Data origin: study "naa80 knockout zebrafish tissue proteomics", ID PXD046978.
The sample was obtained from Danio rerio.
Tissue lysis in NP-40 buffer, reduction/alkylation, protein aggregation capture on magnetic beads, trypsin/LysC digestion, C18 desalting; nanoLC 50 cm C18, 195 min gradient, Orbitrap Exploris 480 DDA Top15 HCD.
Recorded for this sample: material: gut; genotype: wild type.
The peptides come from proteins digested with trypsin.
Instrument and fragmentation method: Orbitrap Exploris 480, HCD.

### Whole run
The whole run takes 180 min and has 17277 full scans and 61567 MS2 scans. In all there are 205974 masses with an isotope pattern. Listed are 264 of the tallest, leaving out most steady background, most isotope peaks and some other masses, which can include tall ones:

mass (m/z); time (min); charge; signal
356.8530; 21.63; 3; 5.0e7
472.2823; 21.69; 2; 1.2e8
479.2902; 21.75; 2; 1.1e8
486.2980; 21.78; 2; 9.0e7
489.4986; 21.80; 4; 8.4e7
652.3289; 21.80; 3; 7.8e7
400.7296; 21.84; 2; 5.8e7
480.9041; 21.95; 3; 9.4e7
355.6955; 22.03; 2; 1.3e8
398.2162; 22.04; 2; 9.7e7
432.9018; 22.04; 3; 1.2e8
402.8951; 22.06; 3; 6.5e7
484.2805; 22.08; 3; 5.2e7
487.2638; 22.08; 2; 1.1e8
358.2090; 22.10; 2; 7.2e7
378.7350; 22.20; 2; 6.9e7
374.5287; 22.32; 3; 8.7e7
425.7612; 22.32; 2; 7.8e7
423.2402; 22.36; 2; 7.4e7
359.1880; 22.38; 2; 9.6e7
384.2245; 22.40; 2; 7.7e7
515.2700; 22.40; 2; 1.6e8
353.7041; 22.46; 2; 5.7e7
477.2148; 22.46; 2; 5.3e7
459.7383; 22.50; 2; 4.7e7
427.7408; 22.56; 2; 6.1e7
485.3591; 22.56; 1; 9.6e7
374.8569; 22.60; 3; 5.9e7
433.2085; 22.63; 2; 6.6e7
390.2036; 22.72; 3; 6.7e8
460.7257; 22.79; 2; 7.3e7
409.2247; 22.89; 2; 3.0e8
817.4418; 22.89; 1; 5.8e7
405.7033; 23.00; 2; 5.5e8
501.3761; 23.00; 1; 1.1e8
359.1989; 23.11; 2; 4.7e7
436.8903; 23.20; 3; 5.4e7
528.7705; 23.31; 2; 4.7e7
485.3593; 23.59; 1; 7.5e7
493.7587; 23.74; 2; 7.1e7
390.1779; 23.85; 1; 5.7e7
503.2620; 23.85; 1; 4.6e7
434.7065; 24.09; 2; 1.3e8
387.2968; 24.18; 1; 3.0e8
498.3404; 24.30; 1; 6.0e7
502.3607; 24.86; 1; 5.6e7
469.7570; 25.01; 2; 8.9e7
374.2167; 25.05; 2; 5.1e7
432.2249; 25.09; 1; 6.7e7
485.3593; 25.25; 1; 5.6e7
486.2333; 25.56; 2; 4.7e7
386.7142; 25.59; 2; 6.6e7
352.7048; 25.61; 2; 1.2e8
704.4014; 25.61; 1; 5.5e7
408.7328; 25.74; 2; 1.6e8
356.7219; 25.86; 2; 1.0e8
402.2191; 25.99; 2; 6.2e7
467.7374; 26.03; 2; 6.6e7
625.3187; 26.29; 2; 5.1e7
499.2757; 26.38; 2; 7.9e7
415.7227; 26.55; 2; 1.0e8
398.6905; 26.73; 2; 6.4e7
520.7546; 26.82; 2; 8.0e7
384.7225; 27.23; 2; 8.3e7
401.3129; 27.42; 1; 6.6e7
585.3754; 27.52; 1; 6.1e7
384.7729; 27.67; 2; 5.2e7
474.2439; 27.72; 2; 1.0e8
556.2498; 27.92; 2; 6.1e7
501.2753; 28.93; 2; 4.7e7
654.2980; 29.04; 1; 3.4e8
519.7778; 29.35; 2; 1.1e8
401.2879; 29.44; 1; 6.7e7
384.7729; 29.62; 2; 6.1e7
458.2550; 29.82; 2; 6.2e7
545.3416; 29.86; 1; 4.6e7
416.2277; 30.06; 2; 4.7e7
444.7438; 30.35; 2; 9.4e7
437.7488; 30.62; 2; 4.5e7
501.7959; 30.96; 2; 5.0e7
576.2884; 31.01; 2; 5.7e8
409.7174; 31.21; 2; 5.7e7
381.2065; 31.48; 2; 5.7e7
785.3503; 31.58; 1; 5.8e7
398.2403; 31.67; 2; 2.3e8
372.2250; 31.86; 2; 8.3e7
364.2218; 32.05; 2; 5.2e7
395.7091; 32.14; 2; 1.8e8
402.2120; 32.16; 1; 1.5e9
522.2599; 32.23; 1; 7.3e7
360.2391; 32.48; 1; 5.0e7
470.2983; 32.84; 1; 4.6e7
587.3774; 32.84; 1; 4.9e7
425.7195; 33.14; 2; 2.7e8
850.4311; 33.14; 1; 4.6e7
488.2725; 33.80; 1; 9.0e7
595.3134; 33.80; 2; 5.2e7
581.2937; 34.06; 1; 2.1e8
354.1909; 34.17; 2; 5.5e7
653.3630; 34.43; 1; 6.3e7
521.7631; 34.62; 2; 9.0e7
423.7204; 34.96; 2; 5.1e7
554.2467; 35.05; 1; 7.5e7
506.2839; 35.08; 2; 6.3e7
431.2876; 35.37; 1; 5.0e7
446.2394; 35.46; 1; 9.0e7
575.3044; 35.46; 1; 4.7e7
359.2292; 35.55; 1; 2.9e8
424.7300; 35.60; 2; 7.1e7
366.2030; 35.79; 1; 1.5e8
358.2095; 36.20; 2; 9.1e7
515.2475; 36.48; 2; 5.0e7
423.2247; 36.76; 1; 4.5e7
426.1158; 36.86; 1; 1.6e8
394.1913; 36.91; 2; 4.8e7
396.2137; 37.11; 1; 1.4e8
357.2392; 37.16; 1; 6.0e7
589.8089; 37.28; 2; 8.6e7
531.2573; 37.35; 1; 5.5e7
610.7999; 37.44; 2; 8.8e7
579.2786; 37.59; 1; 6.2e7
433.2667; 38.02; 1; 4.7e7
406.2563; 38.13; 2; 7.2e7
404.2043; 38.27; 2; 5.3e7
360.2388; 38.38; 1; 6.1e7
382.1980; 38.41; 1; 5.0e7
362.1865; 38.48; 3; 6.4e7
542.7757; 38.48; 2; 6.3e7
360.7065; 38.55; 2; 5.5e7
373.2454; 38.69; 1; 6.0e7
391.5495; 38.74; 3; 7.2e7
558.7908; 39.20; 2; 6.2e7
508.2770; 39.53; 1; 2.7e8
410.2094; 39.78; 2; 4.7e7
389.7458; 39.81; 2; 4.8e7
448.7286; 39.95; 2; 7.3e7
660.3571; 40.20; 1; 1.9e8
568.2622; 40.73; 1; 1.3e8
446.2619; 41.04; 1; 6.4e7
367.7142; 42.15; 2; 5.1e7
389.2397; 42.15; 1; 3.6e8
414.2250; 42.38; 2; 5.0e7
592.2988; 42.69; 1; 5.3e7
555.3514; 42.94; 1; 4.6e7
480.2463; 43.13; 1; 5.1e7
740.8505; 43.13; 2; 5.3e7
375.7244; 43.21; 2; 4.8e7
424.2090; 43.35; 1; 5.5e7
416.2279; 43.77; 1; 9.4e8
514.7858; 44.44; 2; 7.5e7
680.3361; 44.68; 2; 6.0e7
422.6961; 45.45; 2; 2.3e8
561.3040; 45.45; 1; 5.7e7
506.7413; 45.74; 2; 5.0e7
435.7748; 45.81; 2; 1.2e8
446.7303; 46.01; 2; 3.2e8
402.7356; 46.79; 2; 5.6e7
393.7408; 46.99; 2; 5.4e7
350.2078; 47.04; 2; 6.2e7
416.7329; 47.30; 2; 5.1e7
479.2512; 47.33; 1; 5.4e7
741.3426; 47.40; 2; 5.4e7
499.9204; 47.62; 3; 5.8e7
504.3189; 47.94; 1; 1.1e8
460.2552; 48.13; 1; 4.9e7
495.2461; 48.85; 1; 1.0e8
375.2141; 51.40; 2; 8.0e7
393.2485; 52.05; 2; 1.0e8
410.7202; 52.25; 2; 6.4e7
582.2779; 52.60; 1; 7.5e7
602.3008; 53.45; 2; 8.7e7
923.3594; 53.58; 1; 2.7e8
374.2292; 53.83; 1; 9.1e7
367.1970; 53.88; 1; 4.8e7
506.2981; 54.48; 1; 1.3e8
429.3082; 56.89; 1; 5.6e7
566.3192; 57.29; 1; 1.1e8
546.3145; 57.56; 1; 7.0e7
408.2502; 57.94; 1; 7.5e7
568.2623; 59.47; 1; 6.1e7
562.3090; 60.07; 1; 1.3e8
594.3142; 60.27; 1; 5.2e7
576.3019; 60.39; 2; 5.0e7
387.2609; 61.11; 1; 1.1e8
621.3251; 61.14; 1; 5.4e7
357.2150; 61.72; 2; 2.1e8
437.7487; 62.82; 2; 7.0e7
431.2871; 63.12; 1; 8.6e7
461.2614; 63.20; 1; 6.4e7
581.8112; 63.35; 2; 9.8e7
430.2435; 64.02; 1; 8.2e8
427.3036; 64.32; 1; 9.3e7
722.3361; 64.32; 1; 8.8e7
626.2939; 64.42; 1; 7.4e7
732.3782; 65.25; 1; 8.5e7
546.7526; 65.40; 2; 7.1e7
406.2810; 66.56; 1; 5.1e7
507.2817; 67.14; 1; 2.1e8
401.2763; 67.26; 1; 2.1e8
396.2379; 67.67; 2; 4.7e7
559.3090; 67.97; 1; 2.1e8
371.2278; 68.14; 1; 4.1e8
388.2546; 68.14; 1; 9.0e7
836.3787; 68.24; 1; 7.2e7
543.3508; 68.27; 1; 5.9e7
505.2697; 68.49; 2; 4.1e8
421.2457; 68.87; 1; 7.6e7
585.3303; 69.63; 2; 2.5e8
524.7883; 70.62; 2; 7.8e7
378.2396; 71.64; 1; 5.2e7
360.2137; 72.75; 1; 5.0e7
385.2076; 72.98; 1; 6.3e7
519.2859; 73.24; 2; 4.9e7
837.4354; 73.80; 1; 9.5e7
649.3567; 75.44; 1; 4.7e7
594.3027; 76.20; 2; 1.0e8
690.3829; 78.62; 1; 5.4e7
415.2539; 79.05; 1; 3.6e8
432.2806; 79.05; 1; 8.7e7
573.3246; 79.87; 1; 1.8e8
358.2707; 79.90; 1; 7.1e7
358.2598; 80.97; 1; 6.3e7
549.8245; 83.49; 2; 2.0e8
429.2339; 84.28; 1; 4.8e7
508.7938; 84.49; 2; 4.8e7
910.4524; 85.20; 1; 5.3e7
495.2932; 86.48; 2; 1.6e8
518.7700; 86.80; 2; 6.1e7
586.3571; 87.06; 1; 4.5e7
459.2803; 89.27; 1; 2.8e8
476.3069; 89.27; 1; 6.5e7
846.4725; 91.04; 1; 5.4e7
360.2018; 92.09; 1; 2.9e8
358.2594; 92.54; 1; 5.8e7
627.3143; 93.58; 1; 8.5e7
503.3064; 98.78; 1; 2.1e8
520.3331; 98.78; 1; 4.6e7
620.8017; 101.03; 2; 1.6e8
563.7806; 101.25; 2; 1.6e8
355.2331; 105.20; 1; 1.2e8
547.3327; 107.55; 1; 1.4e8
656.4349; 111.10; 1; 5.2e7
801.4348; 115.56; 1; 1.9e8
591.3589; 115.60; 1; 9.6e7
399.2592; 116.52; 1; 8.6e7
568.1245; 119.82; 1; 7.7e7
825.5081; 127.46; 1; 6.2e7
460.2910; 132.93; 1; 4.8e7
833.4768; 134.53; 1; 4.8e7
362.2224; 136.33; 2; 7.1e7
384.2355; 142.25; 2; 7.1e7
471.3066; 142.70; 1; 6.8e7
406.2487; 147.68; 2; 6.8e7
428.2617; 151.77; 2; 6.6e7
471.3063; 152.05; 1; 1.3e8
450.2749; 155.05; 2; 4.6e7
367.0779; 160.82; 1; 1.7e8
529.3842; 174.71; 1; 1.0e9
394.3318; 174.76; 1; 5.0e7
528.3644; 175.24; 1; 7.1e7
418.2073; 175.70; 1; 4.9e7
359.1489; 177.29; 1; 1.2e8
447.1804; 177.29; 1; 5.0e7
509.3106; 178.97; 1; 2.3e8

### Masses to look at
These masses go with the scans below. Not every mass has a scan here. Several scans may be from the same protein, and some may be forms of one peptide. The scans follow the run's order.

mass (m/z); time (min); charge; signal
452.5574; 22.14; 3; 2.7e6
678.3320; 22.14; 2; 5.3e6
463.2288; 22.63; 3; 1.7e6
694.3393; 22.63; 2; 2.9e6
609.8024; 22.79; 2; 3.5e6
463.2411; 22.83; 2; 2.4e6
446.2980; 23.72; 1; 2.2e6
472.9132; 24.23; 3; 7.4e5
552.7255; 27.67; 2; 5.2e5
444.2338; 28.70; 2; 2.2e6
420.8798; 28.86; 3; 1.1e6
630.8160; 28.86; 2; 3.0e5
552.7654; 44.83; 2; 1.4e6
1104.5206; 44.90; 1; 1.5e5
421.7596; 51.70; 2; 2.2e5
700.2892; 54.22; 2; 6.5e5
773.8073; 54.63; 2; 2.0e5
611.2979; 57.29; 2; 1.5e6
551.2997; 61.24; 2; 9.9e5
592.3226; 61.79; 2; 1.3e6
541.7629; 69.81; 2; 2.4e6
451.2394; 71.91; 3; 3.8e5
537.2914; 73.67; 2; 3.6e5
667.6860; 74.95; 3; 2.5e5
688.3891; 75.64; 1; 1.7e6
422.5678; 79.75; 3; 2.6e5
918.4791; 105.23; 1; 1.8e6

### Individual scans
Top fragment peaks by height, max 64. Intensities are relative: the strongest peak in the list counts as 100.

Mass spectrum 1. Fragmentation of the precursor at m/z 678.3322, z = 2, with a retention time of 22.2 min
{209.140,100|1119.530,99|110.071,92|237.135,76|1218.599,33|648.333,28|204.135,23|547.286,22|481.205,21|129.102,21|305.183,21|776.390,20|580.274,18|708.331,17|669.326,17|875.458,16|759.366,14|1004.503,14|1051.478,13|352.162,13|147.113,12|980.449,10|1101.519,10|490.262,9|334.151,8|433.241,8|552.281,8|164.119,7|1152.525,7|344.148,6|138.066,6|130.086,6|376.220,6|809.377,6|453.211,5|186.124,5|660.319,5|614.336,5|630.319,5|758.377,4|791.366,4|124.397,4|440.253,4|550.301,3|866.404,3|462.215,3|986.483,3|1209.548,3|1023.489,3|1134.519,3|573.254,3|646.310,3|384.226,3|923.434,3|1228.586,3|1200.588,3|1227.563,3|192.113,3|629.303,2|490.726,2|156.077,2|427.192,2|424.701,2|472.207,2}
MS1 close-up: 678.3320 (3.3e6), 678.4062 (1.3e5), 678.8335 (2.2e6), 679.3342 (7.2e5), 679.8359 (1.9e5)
Best candidate: HVDEVQTGGGATGK (0.99)
Protein: 4-aminobutyrate aminotransferase, mitochondrial isoform X1 (abat, A0AC58IH31)
Assignments:
ion	m/z
y(1)	147.113
y(2)	204.135
y(3)	305.183
y(4)	376.220
y(5)	433.241
y(6)	490.262
y(7)	547.286
y(8)	648.333
y(9)	776.390
y(10)	875.458
y(11)	1004.503
y(12)	1119.530
y(13)	1218.599
b(2)	237.135
b(3)	352.162
b(4)	481.205
b(5)	580.274
b(6)	708.331
b(7)	809.377
b(8)	866.404
b(9)^2	462.215
b(10)	980.449
b(10)^2	490.726
b(11)	1051.478
b(12)	1152.525
b(13)	1209.548
y(1)-H2O	129.102
y(1)-NH3	130.086
y(2)-H2O	186.124
y(8)-H2O	630.319
y(9)-H2O	758.377
y(9)-NH3	759.366
y(11)-H2O	986.483
y(12)-H2O	1101.519
y(13)-H2O	1200.588
b(3)-H2O	334.151
b(7)-H2O	791.366
b(8)-H2O^2	424.701
b(9)-H2O^2	453.211
b(12)-H2O	1134.519
a(2)	209.140
a(5)	552.281
a(11)	1023.489
parent-H2O^2	669.326
int VDE	344.148
int DEVQ	472.207
imm(H)	110.071

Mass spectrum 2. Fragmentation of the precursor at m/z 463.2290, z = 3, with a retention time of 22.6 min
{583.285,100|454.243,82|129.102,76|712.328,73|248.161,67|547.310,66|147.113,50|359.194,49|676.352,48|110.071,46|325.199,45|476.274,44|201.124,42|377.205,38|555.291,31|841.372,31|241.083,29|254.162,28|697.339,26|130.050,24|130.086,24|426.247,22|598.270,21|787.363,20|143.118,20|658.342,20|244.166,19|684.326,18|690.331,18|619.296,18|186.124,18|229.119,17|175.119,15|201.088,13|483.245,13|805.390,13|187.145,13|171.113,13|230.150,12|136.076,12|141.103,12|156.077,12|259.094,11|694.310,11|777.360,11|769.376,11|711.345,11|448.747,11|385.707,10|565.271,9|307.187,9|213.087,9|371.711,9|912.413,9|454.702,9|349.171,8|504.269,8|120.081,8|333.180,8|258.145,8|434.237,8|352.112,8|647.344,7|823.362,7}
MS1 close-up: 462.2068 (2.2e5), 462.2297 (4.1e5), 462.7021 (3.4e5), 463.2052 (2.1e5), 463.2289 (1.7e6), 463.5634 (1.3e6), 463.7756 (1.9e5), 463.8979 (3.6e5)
Best candidate: RPAEEEEAVETK (0.99)
Protein: Prothymosin alpha (si:ch211-222l21.1, E7F290)
Assignments:
ion	m/z
y(1)	147.113
y(2)	248.161
y(3)	377.205
y(4)	476.274
y(5)	547.310
y(6)	676.352
y(7)	805.390
b(2)	254.162
b(3)	325.199
b(4)	454.243
b(5)	583.285
b(6)	712.328
b(7)	841.372
b(8)	912.413
y(1)-H2O	129.102
y(1)-NH3	130.086
y(2)-H2O	230.150
y(3)-H2O	359.194
y(6)-H2O	658.342
b(3)-H2O	307.187
b(5)-H2O	565.271
b(7)-H2O	823.362
a(4)	426.247
a(5)	555.291
int AV-CO	143.118
int AV	171.113
int AE	201.088
int VE-CO	201.124
int VE	229.119
int EE-H2O	241.083
int EE	259.094

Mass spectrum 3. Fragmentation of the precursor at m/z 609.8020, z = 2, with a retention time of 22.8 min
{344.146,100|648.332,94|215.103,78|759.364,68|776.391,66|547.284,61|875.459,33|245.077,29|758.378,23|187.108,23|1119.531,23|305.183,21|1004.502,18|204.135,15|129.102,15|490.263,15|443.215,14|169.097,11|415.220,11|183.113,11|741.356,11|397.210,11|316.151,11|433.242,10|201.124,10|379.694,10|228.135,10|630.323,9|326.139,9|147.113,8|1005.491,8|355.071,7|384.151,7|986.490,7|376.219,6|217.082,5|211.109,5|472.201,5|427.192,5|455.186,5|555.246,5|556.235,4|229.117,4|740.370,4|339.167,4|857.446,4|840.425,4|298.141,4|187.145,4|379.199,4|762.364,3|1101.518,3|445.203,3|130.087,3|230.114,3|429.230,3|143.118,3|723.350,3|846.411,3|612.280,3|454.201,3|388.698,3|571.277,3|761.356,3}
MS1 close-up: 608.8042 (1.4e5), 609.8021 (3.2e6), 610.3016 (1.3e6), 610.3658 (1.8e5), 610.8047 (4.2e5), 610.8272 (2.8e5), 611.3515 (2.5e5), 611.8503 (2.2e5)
Relative to scan 1, this peptide measures about 137.06 Da lighter. The peaks in common include that scan's y(5), y(6), y(7), y(8), y(9), y(10), y(11) and y(12). Shifted by that mass: scan 1's b(3) to 215.103 (b(2) here), b(4) to 344.146 (b(3) here), b(5) to 443.215 (b(4) here), b(6) to 571.277 (b(5) here).
Best candidate: VDEVQTGGGATGK (0.99)
Protein: 4-aminobutyrate aminotransferase, mitochondrial isoform X1 (abat, A0AC58IH31)
Assignments:
ion	m/z
y(1)	147.113
y(2)	204.135
y(3)	305.183
y(4)	376.219
y(5)	433.242
y(6)	490.263
y(7)	547.284
y(8)	648.332
y(9)	776.391
y(9)^2	388.698
y(10)	875.459
y(11)	1004.502
y(12)	1119.531
b(2)	215.103
b(3)	344.146
b(4)	443.215
b(5)	571.277
y(1)-H2O	129.102
y(1)-NH3	130.087
y(8)-H2O	630.323
y(9)-H2O	758.378
y(9)-NH3	759.364
y(9)-H2O^2	379.694
y(10)-H2O	857.446
y(10)-H2O^2	429.230
y(11)-H2O	986.490
y(12)-H2O	1101.518
b(3)-H2O	326.139
a(2)	187.108
a(3)	316.151
a(4)	415.220
int EV-CO	201.124
int EV-H2O	211.109
int DE-CO	217.082
int VQ	228.135
int EV	229.117
int QT	230.114
int DE	245.077
int DEVQ	472.201

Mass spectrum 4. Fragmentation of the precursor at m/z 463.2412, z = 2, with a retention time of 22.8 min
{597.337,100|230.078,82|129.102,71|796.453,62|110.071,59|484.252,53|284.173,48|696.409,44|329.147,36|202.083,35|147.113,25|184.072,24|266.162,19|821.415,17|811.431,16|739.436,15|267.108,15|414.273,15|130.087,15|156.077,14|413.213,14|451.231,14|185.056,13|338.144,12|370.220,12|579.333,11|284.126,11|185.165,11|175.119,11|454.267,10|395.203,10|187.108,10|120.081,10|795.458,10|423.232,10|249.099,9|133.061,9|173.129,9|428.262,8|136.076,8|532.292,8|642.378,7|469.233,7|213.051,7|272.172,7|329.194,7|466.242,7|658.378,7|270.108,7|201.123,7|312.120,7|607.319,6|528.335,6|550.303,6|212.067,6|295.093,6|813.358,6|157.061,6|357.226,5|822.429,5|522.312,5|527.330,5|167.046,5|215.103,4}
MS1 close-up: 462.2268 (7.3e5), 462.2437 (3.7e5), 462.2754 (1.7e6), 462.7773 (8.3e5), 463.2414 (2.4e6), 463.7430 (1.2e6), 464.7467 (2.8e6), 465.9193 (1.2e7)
Best candidate: NDVLAEHK (0.99)
Protein: 4-aminobutyrate aminotransferase, mitochondrial isoform X1 (abat, A0AC58IH31)
Assignments:
ion	m/z
y(1)	147.113
y(2)	284.173
y(3)	413.213
y(4)	484.252
y(5)	597.337
y(6)	696.409
y(7)	811.431
b(2)	230.078
b(3)	329.147
y(1)-H2O	129.102
y(1)-NH3	130.087
y(2)-H2O	266.162
y(3)-H2O	395.203
y(4)-H2O	466.242
y(5)-H2O	579.333
b(2)-H2O	212.067
b(2)-NH3	213.051
b(3)-NH3	312.120
a(2)	202.083
int DV-CO	187.108
int DV	215.103
int EH-H2O	249.099
int EH	267.108
int AEH	338.144
int LAEH	451.231
imm(H)	110.071

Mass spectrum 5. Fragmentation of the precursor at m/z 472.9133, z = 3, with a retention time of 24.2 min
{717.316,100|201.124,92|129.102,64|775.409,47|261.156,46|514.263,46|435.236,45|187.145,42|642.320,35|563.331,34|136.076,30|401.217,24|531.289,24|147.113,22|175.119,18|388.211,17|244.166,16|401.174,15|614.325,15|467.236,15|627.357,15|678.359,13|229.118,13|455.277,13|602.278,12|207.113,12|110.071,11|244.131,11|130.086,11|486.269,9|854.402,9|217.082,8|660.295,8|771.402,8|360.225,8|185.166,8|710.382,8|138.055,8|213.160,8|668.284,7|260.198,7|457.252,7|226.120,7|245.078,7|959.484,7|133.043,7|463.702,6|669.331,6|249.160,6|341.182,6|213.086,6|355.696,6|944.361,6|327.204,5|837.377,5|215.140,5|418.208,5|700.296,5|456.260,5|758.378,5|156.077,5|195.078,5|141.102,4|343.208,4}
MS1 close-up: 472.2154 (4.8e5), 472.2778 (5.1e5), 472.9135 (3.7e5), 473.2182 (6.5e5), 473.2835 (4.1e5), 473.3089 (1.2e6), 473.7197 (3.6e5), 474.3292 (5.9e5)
Best candidate: RDELQPDKPYR (0.99)
Protein: 4-aminobutyrate aminotransferase, mitochondrial isoform X1 (abat, A0AC58IH31)
Assignments:
ion	m/z
y(1)	175.119
y(3)	435.236
y(4)	563.331
y(5)	678.359
y(6)	775.409
y(6)^2	388.211
b(4)	514.263
b(5)	642.320
b(7)	854.402
y(3)-NH3	418.208
y(6)-NH3	758.378
b(7)-NH3	837.377
a(4)	486.269
a(5)	614.325
parent-NH3^3	467.236
int PDK	341.182
imm(Y)	136.076

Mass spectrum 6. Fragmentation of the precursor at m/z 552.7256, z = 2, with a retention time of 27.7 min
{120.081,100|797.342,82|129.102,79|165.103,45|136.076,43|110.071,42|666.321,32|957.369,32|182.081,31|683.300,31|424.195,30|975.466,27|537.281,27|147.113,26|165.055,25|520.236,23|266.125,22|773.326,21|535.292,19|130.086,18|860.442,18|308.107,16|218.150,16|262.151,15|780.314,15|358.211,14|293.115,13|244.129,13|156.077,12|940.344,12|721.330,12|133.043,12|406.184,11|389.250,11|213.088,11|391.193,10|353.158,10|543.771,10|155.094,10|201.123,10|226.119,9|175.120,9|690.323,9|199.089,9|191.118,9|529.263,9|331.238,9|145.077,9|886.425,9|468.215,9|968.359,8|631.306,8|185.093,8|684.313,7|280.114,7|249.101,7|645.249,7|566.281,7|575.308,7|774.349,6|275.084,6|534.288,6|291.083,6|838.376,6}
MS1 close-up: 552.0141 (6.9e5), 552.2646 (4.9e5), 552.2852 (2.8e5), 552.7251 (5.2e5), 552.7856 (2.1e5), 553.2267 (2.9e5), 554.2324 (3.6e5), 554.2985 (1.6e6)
Best candidate: FC(cam)NYEESR (0.99)
Protein: 4-aminobutyrate aminotransferase, mitochondrial isoform X1 (abat, A0AC58IH31)
Assignments:
ion	m/z
y(1)	175.120
y(2)	262.151
y(3)	391.193
y(4)	520.236
y(5)	683.300
y(6)	797.342
y(7)	957.369
b(2)	308.107
y(6)-NH3	780.314
y(7)-NH3	940.344
a(2)	280.114
imm(F)	120.081
imm(C(cam))	133.043
imm(Y)	136.076

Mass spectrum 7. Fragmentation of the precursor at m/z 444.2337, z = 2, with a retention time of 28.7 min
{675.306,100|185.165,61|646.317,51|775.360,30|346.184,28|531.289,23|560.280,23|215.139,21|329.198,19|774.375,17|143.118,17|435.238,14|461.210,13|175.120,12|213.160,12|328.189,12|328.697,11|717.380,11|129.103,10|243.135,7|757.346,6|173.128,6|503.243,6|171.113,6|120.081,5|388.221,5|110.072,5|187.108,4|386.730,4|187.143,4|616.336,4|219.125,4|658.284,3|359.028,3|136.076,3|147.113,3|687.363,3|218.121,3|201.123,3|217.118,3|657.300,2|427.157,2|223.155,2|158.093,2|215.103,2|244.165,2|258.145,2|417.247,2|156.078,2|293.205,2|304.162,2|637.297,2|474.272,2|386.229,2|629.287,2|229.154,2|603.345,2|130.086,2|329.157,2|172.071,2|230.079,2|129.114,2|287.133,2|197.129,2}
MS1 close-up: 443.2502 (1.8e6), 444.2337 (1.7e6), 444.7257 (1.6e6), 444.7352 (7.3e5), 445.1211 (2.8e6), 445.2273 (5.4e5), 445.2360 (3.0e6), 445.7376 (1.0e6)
Best candidate: LVDVDGNR (0.99)
Protein: 4-aminobutyrate aminotransferase, mitochondrial isoform X1 (abat, A0AC58IH31)
Assignments:
ion	m/z
y(1)	175.120
y(3)	346.184
y(4)	461.210
y(5)	560.280
y(6)	675.306
y(7)	774.375
b(2)	213.160
b(3)	328.189
y(1)-NH3	158.093
y(3)-NH3	329.157
y(6)-H2O	657.300
y(6)-NH3	658.284
y(7)-NH3	757.346
a(2)	185.165
int GN	172.071
int VD-CO	187.108
int VD	215.103
imm(R)	129.114

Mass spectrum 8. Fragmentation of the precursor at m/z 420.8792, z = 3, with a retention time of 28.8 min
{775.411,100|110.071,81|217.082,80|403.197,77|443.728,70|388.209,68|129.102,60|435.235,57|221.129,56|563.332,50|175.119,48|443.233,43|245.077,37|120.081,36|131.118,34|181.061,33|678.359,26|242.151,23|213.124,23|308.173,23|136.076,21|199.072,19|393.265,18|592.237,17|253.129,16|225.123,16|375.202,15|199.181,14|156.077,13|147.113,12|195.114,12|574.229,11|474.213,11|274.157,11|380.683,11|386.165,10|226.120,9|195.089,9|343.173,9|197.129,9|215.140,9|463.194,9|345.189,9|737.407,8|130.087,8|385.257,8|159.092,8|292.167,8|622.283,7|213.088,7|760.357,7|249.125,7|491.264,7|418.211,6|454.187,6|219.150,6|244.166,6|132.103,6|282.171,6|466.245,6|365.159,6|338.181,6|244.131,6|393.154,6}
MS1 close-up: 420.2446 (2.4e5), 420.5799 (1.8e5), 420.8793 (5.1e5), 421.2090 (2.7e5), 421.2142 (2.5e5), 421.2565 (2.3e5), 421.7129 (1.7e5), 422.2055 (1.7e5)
Against scan 5, the neutral mass is about 156.10 Da lighter. Shared peaks include that scan's y(1), y(3), y(4), y(5), y(6) and y(6)^2.
Best candidate: DELQPDKPYR (0.99)
Protein: 4-aminobutyrate aminotransferase, mitochondrial isoform X1 (abat, A0AC58IH31)
Assignments:
ion	m/z
y(1)	175.119
y(2)	338.181
y(3)	435.235
y(4)	563.332
y(4)^2	282.171
y(5)	678.359
y(6)	775.411
y(6)^2	388.209
b(2)	245.077
y(3)-NH3	418.211
y(7)-H2O^2	443.233
y(7)-NH3^2	443.728
a(2)	217.082
int PD	213.088
int QP	226.120
int LQ	242.151
int DK	244.131
imm(Y)	136.076

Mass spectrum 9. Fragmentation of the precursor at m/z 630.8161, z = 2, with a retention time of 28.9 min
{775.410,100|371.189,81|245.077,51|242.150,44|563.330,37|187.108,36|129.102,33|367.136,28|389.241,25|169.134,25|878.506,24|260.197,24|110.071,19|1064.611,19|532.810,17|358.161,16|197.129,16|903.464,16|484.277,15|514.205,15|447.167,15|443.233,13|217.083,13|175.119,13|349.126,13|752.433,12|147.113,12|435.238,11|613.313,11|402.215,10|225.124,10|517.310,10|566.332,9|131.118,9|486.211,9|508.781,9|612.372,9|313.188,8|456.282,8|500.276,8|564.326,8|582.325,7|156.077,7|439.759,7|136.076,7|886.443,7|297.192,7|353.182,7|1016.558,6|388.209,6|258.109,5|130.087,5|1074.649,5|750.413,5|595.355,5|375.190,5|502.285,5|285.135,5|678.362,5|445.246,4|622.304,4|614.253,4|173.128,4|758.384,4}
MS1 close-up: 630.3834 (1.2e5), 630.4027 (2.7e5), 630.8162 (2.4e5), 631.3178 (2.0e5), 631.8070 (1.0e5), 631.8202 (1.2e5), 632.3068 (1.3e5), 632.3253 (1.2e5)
The same neutral mass as scan 8, in a different charge state and at about the same time. Shared peaks include scan 8's b(2), y(1), y(3), y(4), y(5), y(6) and y(6)^2.
Best candidate: DELQPDKPYR (0.99)
Protein: 4-aminobutyrate aminotransferase, mitochondrial isoform X1 (abat, A0AC58IH31)
Assignments:
ion	m/z
y(1)	175.119
y(3)	435.238
y(4)	563.330
y(5)	678.362
y(6)	775.410
y(6)^2	388.209
y(7)	903.464
y(8)	1016.558
y(8)^2	508.781
b(2)	245.077
b(3)	358.161
y(6)-NH3	758.384
y(7)-NH3	886.443
y(7)-H2O^2	443.233
a(2)	217.083
parent-NH3^2	622.304
imm(Y)	136.076

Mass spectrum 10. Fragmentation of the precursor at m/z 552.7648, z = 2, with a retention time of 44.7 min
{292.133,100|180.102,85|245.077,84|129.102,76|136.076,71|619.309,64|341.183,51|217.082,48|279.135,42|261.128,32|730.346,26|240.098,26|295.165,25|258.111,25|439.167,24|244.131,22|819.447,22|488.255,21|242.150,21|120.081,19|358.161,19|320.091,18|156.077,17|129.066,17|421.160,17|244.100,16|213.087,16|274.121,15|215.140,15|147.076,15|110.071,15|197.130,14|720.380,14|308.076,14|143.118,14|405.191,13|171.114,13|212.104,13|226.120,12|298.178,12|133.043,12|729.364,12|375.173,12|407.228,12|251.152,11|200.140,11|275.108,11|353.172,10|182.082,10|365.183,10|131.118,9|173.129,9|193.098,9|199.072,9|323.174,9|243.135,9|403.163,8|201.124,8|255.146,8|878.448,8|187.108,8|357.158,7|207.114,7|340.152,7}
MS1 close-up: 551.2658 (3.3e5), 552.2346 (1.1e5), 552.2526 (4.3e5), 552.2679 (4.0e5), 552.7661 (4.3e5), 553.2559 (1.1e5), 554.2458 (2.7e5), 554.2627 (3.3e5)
Relative to scan 8, the neutral mass is about 156.10 Da lighter. The peaks in common include scan 8's b(2). Moved by the same mass: that scan's y(2) to 182.082 (y(1) here), y(3) to 279.135 (y(2) here), y(4) to 407.228 (y(3) here), y(6) to 619.309 (y(5) here).
Best candidate: DELQPDKPY (0.99)
Protein: 4-aminobutyrate aminotransferase, mitochondrial isoform X1 (abat, A0AC58IH31)
Assignments:
ion	m/z
y(1)	182.082
y(2)	279.135
y(3)	407.228
y(5)	619.309
b(2)	245.077
b(3)	358.161
y(6)-H2O	729.364
y(6)-NH3	730.346
y(6)-H2O^2	365.183
b(3)-H2O	340.152
b(7)-NH3^2	405.191
a(2)	217.082
int PDK	341.183
imm(Y)	136.076

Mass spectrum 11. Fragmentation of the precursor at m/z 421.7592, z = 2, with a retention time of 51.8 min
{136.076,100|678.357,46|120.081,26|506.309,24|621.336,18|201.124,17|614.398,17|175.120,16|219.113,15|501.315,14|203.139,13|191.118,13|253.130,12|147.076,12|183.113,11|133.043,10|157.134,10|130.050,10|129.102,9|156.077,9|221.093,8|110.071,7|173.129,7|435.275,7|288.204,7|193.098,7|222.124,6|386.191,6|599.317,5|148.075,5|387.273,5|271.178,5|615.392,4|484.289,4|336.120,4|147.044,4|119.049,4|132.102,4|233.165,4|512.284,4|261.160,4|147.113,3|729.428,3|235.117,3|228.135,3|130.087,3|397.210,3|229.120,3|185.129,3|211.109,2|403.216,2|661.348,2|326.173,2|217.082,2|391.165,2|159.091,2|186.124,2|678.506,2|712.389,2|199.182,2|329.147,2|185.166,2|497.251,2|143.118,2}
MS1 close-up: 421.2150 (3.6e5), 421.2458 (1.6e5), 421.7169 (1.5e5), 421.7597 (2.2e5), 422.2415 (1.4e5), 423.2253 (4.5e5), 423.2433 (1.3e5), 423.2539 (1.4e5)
Best candidate: EVLNVIR (0.99)
Protein: 4-aminobutyrate aminotransferase, mitochondrial isoform X1 (abat, A0AC58IH31)
Assignments:
ion	m/z
y(1)	175.120
y(2)	288.204
y(3)	387.273
y(4)	501.315
y(5)	614.398
b(2)	229.120
y(2)-NH3	271.178
y(4)-NH3	484.289
b(2)-H2O	211.109
a(2)	201.124

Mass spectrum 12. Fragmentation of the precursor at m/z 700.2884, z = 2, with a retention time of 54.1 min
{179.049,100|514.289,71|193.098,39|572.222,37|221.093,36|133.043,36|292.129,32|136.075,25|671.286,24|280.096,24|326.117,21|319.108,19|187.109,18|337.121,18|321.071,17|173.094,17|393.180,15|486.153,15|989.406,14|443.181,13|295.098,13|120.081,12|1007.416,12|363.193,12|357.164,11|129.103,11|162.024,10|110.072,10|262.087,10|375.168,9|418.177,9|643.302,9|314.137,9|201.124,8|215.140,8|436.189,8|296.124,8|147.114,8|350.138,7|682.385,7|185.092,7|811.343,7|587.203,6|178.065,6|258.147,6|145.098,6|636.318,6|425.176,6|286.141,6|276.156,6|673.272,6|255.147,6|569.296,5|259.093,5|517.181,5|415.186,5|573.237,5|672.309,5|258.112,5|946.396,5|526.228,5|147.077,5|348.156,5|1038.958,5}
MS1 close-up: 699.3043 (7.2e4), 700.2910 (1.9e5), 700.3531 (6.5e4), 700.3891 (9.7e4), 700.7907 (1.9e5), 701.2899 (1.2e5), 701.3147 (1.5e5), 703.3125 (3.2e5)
Best candidate: GYATPSEEEVGTC(cam) (0.99)
Protein: 4-aminobutyrate aminotransferase, mitochondrial isoform X1 (abat, A0AC58IH31)
Assignments:
ion	m/z
y(1)	179.049
y(2)	280.096
y(3)	337.121
y(4)	436.189
y(9)	1007.416
b(2)	221.093
b(3)	292.129
b(4)	393.180
y(2)-H2O	262.087
y(3)-H2O	319.108
y(4)-H2O	418.177
y(9)-H2O	989.406
b(4)-H2O	375.168
b(9)-H2O	946.396
a(2)	193.098
int AT-CO	145.098
int AT	173.094
int PS	185.092
int VGT	258.147
int EE	259.093
int TPS	286.141
int PSE-H2O	296.124
int PSE	314.137
int TPSE	415.186
int PSEE	443.181
int PSEEE	572.222
imm(C(cam))	133.043
imm(Y)	136.075

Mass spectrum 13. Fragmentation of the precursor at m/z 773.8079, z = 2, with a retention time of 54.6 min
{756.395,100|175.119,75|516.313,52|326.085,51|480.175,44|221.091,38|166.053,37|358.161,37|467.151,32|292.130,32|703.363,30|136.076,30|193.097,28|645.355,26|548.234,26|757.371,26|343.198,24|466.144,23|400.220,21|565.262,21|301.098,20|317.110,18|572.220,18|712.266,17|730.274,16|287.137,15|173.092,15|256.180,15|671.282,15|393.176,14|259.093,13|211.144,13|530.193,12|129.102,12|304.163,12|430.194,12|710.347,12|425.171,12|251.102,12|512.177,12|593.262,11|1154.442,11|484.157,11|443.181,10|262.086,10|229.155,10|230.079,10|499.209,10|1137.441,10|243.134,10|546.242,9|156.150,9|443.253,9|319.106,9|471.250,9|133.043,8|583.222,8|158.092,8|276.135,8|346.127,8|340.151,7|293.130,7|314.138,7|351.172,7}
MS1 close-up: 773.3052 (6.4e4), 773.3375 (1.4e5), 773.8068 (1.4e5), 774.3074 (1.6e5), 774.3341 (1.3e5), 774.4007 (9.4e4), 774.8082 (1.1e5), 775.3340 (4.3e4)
Compared with scan 12, the neutral mass is about 147.04 Da heavier. Recurring here: that scan's b(2), b(3) and b(4). Shifted by that mass: that scan's y(1) to 326.085 (y(2) here), y(3) to 484.157 (y(4) here), y(4) to 583.222 (y(5) here), y(9) to 1154.442 (y(10) here).
Best candidate: GYATPSEEEVGTC(cam)M(ox) (0.99)
Protein: 4-aminobutyrate aminotransferase, mitochondrial isoform X1 (abat, A0AC58IH31)
Assignments:
ion	m/z
y(1)	166.053
y(2)	326.085
y(4)	484.157
y(5)	583.222
y(6)	712.266
y(10)	1154.442
b(2)	221.091
b(3)	292.130
b(4)	393.176
y(2)-CH4SO	262.086
y(4)-H2O	466.144
a(2)	193.097
int GTC(cam)-H2O	301.098
int GTC(cam)	319.106
int EEV-H2O	340.151
int SEE	346.127
int EEV	358.161
int PSEE	443.181
int PSEEE	572.220
imm(C(cam))	133.043
imm(Y)	136.076

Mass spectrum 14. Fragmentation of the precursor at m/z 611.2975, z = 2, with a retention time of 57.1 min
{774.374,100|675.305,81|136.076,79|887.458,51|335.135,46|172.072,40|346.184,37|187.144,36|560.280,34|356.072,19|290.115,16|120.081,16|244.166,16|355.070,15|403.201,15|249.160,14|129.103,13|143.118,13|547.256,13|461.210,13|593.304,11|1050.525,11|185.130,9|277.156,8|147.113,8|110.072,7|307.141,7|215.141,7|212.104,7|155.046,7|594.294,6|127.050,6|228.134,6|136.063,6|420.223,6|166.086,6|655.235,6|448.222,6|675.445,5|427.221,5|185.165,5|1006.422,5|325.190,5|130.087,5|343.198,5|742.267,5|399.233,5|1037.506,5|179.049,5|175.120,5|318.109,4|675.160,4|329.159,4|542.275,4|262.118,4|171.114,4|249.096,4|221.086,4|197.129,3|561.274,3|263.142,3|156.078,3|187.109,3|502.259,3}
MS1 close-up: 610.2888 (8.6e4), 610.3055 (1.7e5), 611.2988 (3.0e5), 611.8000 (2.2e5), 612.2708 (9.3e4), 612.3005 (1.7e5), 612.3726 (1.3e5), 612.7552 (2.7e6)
Relative to scan 7, this peptide measures about 334.13 Da heavier. Recurring here: scan 7's y(1), y(3), y(4), y(5), y(6) and y(7).
Best candidate: GNYLVDVDGNR (0.99)
Protein: 4-aminobutyrate aminotransferase, mitochondrial isoform X1 (abat, A0AC58IH31)
Assignments:
ion	m/z
y(1)	175.120
y(3)	346.184
y(4)	461.210
y(5)	560.280
y(6)	675.305
y(7)	774.374
y(8)	887.458
y(9)	1050.525
b(2)	172.072
b(3)	335.135
b(4)	448.222
y(3)-NH3	329.159
y(5)-H2O	542.275
b(2)-NH3	155.046
b(3)-NH3	318.109
a(3)	307.141
a(4)	420.223
int YL-CO	249.160
int YL	277.156
imm(Y)	136.076

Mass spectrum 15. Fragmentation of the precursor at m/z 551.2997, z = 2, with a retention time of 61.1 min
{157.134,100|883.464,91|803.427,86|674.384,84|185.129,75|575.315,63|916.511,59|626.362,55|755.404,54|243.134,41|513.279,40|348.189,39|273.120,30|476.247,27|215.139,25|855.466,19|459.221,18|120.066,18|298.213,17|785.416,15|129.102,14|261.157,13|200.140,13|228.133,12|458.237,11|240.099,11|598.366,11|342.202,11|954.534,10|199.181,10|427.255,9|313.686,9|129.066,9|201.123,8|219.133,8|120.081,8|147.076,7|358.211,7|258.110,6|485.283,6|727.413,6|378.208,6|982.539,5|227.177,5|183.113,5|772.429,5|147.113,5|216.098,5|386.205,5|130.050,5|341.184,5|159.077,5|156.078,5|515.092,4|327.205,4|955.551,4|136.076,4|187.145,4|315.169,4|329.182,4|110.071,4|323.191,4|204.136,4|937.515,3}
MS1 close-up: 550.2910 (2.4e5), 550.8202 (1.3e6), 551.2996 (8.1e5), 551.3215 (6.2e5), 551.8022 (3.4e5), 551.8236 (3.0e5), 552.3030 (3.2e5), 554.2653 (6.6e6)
Best candidate: RENLLEQVT (0.98)
Protein: 4-aminobutyrate aminotransferase, mitochondrial isoform X1 (abat, A0AC58IH31)
Assignments:
ion	m/z
y(1)	120.066
y(2)	219.133
b(4)	513.279
b(5)	626.362
b(5)^2	313.686
b(6)	755.404
b(6)^2	378.208
b(7)	883.464
b(8)	982.539
y(2)-H2O	201.123
y(3)-H2O	329.182
a(4)	485.283
a(5)	598.366
a(6)	727.413
a(7)	855.466
a(8)	954.534

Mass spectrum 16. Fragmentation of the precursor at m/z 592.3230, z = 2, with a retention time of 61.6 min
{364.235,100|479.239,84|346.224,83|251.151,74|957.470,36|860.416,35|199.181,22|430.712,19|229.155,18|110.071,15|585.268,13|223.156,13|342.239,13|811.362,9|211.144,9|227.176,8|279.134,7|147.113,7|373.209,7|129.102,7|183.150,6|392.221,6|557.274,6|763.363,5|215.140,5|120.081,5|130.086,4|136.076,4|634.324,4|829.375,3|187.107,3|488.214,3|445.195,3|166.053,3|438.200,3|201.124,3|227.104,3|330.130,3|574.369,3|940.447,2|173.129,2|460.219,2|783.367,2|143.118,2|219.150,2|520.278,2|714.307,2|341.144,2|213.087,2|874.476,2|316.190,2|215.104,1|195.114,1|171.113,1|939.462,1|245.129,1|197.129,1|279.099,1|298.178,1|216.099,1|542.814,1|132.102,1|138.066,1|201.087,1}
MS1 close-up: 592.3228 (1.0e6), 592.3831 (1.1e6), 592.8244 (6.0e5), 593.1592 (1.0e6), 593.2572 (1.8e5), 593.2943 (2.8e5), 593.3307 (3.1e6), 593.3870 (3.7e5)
Best candidate: ILPPENFPEK (0.99)
Protein: 4-aminobutyrate aminotransferase, mitochondrial isoform X1 (abat, A0AC58IH31)
Assignments:
ion	m/z
y(1)	147.113
y(3)	373.209
y(4)	520.278
y(5)	634.324
y(6)	763.363
y(7)	860.416
y(7)^2	430.712
y(8)	957.470
y(8)^2	479.239
b(2)	227.176
y(1)-H2O	129.102
y(1)-NH3	130.086
y(8)-H2O	939.462
y(8)-NH3	940.447
a(2)	199.181
int PEN	341.144
int PPEN	438.200
int PENF	488.214
int PPENF	585.268
int PENFPE	714.307
imm(F)	120.081

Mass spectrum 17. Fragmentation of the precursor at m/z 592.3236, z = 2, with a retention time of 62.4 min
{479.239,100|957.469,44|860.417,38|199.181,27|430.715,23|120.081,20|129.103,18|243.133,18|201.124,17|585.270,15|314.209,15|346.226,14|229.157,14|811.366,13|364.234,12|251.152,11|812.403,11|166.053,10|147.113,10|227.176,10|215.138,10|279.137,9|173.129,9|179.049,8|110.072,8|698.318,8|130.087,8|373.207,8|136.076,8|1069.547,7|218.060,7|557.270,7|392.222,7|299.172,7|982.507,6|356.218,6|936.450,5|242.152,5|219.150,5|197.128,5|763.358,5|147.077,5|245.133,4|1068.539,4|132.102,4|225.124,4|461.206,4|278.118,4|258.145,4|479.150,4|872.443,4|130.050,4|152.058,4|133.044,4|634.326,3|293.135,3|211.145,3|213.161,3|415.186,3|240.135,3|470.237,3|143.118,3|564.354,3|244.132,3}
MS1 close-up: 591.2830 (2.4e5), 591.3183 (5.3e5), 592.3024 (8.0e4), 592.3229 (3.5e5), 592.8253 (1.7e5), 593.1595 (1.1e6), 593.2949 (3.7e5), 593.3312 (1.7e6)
The same precursor as scan 16. The peaks in common include scan 16's y(1), y(3), y(5), y(6), y(7), y(7)^2, y(8) and y(8)^2.
Best candidate: ILPPENFPEK (0.99)
Protein: 4-aminobutyrate aminotransferase, mitochondrial isoform X1 (abat, A0AC58IH31)
Assignments:
ion	m/z
y(1)	147.113
y(3)	373.207
y(5)	634.326
y(6)	763.358
y(7)	860.417
y(7)^2	430.715
y(8)	957.469
y(8)^2	479.239
b(2)	227.176
y(1)-H2O	129.103
y(1)-NH3	130.087
y(2)-H2O	258.145
y(8)-H2O^2	470.237
a(2)	199.181
int LP	211.145
int PPENF	585.270
imm(F)	120.081

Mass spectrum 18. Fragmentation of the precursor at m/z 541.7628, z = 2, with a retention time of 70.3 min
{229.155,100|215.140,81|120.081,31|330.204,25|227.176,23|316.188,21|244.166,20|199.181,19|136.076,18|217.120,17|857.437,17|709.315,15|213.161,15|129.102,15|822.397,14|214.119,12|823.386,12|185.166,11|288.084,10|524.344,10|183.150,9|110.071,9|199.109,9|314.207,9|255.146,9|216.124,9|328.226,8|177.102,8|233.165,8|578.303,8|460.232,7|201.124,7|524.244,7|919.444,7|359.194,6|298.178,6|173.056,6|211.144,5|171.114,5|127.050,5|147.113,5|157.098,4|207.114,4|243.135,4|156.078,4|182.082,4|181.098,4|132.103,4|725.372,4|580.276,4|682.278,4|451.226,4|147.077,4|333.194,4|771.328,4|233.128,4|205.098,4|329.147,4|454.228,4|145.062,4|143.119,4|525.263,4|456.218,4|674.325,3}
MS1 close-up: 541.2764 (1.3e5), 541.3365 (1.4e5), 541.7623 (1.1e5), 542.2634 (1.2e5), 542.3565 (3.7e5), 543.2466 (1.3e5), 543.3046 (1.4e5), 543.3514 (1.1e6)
Best candidate: YPLEEFER (0.85)
Protein: 4-aminobutyrate aminotransferase, mitochondrial isoform X1 (abat, A0AC58IH31)
Assignments:
ion	m/z
y(3)	451.226
y(4)	580.276
y(5)	709.315
y(6)	822.397
y(7)	919.444
y(7)^2	460.232
a(2)	233.128
imm(F)	120.081
imm(Y)	136.076

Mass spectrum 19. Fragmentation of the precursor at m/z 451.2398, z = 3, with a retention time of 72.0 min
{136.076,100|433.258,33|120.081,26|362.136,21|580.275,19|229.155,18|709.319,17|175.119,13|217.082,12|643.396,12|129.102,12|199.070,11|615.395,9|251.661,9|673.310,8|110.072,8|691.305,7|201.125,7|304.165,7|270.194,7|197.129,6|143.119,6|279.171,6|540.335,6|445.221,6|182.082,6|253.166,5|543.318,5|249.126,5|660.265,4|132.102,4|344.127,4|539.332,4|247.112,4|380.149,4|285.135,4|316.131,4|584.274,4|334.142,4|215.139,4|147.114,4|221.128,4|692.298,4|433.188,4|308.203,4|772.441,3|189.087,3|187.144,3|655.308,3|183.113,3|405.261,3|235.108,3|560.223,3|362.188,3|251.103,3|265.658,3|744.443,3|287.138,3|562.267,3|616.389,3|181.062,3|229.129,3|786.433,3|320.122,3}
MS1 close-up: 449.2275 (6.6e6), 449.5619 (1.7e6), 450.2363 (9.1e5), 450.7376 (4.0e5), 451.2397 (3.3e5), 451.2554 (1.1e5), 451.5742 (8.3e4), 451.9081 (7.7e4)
Best candidate: LRYPLEEFER (0.95)
Protein: 4-aminobutyrate aminotransferase, mitochondrial isoform X1 (abat, A0AC58IH31)
Assignments:
ion	m/z
y(1)	175.119
y(2)	304.165
y(4)	580.275
y(5)	709.319
b(2)	270.194
b(3)	433.258
b(4)^2	265.658
b(5)	643.396
b(6)	772.441
y(2)-NH3	287.138
y(4)-H2O	562.267
y(5)-H2O	691.305
y(5)-NH3	692.298
b(2)-NH3	253.166
a(3)	405.261
a(6)	744.443
imm(F)	120.081
imm(Y)	136.076

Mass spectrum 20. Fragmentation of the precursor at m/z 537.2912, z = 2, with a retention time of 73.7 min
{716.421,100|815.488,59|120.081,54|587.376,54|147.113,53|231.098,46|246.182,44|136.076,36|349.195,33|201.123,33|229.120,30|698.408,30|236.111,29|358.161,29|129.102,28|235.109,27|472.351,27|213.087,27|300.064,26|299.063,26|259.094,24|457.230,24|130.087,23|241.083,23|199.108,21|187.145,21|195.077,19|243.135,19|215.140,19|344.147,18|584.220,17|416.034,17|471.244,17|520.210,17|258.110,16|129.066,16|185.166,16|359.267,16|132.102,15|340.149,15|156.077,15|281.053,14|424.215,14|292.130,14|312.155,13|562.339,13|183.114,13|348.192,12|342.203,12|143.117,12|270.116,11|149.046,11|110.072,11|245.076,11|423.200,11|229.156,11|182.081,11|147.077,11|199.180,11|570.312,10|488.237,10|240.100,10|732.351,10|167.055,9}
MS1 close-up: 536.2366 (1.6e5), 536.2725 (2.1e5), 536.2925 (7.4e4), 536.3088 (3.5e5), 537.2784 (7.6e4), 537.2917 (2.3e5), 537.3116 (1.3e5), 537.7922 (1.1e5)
Best candidate: EEVEDLIVK (0.99)
Protein: 4-aminobutyrate aminotransferase, mitochondrial isoform X1 (abat, A0AC58IH31)
Assignments:
ion	m/z
y(1)	147.113
y(2)	246.182
y(3)	359.267
y(4)	472.351
y(5)	587.376
y(6)	716.421
y(7)	815.488
b(2)	259.094
b(3)	358.161
y(1)-H2O	129.102
y(1)-NH3	130.087
y(2)-NH3	229.156
y(6)-H2O	698.408
b(2)-H2O	241.083
b(3)-H2O	340.149
b(5)-H2O	584.220
a(2)	231.098
int DLI	342.203
int VED	344.147
int VEDL	457.230
int EDLI	471.244

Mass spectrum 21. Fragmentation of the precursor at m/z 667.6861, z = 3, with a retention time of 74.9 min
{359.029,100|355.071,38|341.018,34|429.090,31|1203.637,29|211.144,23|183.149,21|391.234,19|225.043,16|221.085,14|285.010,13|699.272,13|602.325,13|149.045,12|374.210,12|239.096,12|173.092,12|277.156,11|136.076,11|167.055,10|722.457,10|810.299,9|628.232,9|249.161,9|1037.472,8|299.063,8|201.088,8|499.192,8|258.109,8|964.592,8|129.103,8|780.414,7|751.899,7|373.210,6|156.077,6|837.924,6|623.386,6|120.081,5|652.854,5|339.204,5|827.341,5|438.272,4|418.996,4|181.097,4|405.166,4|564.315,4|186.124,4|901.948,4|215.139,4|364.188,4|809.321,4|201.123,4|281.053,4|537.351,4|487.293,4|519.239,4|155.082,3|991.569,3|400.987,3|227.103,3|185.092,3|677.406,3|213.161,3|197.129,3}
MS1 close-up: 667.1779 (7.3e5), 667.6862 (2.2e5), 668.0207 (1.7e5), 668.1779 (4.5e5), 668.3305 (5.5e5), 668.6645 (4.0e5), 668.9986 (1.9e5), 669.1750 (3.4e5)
Best candidate: GKPVAGIVIEPIQAEGGDNH (0.90)
Protein: 4-aminobutyrate aminotransferase, mitochondrial isoform X1 (abat, A0AC58IH31)
Assignments:
ion	m/z
y(1)	156.077
y(5)	499.192
y(6)	628.232
y(7)	699.272
y(8)	827.341
y(10)	1037.472
y(10)^2	519.239
b(2)	186.124
b(7)	623.386
b(8)	722.457
b(10)	964.592
y(8)-H2O	809.321
y(8)-NH3	810.299
y(8)-H2O^2	405.166

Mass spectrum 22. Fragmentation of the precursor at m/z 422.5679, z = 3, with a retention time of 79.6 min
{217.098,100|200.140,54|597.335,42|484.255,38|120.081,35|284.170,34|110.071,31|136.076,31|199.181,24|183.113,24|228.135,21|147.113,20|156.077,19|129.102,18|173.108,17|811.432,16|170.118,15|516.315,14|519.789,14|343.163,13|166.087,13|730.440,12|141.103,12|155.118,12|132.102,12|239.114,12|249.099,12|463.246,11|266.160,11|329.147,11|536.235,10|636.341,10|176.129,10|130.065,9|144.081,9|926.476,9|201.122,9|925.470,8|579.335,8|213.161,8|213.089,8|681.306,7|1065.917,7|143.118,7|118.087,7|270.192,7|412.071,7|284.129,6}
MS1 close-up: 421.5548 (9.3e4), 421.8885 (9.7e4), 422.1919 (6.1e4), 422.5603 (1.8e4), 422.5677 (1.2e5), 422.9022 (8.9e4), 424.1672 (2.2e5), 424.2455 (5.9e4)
Relative to scan 4, the neutral mass is about 340.21 Da heavier. The peaks in common include that scan's y(1), y(2), y(4), y(5) and y(7).
Best candidate: NILNDVLAEHK (0.99)
Protein: 4-aminobutyrate aminotransferase, mitochondrial isoform X1 (abat, A0AC58IH31)
Assignments:
ion	m/z
y(1)	147.113
y(2)	284.170
y(4)	484.255
y(5)	597.335
y(7)	811.432
y(8)	925.470
y(8)^2	463.246
y(9)^2	519.789
b(2)	228.135
y(1)-H2O	129.102
y(2)-H2O	266.160
y(5)-H2O	579.335
a(2)	200.140
int NDV	329.147
int LND	343.163
imm(H)	110.071
y(8)+i	926.476

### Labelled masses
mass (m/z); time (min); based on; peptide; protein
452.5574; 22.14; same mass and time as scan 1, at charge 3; HVDEVQTGGGATGK; abat
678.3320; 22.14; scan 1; HVDEVQTGGGATGK; abat
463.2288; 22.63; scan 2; RPAEEEEAVETK; si:ch211-222l21.1
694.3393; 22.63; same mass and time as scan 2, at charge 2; RPAEEEEAVETK; si:ch211-222l21.1
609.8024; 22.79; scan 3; VDEVQTGGGATGK; abat
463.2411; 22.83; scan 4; NDVLAEHK; abat
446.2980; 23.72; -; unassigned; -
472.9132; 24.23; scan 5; RDELQPDKPYR; abat
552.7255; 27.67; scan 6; FC(cam)NYEESR; abat
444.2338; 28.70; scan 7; LVDVDGNR; abat
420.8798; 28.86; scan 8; DELQPDKPYR; abat
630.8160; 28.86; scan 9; DELQPDKPYR; abat
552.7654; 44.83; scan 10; DELQPDKPY; abat
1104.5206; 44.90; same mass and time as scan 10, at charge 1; DELQPDKPY; abat
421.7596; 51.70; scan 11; EVLNVIR; abat
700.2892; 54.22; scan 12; GYATPSEEEVGTC(cam); abat
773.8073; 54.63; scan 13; GYATPSEEEVGTC(cam)M(ox); abat
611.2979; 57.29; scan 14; GNYLVDVDGNR; abat
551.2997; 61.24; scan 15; RENLLEQVT; abat
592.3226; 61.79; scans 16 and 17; ILPPENFPEK; abat
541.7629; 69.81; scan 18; YPLEEFER; abat
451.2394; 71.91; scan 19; LRYPLEEFER; abat
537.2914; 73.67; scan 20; EEVEDLIVK; abat
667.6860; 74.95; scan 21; GKPVAGIVIEPIQAEGGDNH; abat
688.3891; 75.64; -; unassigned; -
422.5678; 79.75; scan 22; NILNDVLAEHK; abat
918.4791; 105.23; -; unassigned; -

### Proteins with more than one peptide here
- Scans 1, 3, 4, 5, 6, 7, 8, 9, 10, 11, 12, 13, 14, 15, 16, 17, 18, 19, 20, 21 and 22: 19 peptides of 4-aminobutyrate aminotransferase, mitochondrial isoform X1 (abat, A0AC58IH31). These scans cover residues 74-92, 133-142, 185-198, 251-260, 271-279, 284-303, 324-337, 367-377, 394-409 and 490-500 of its 500 residues.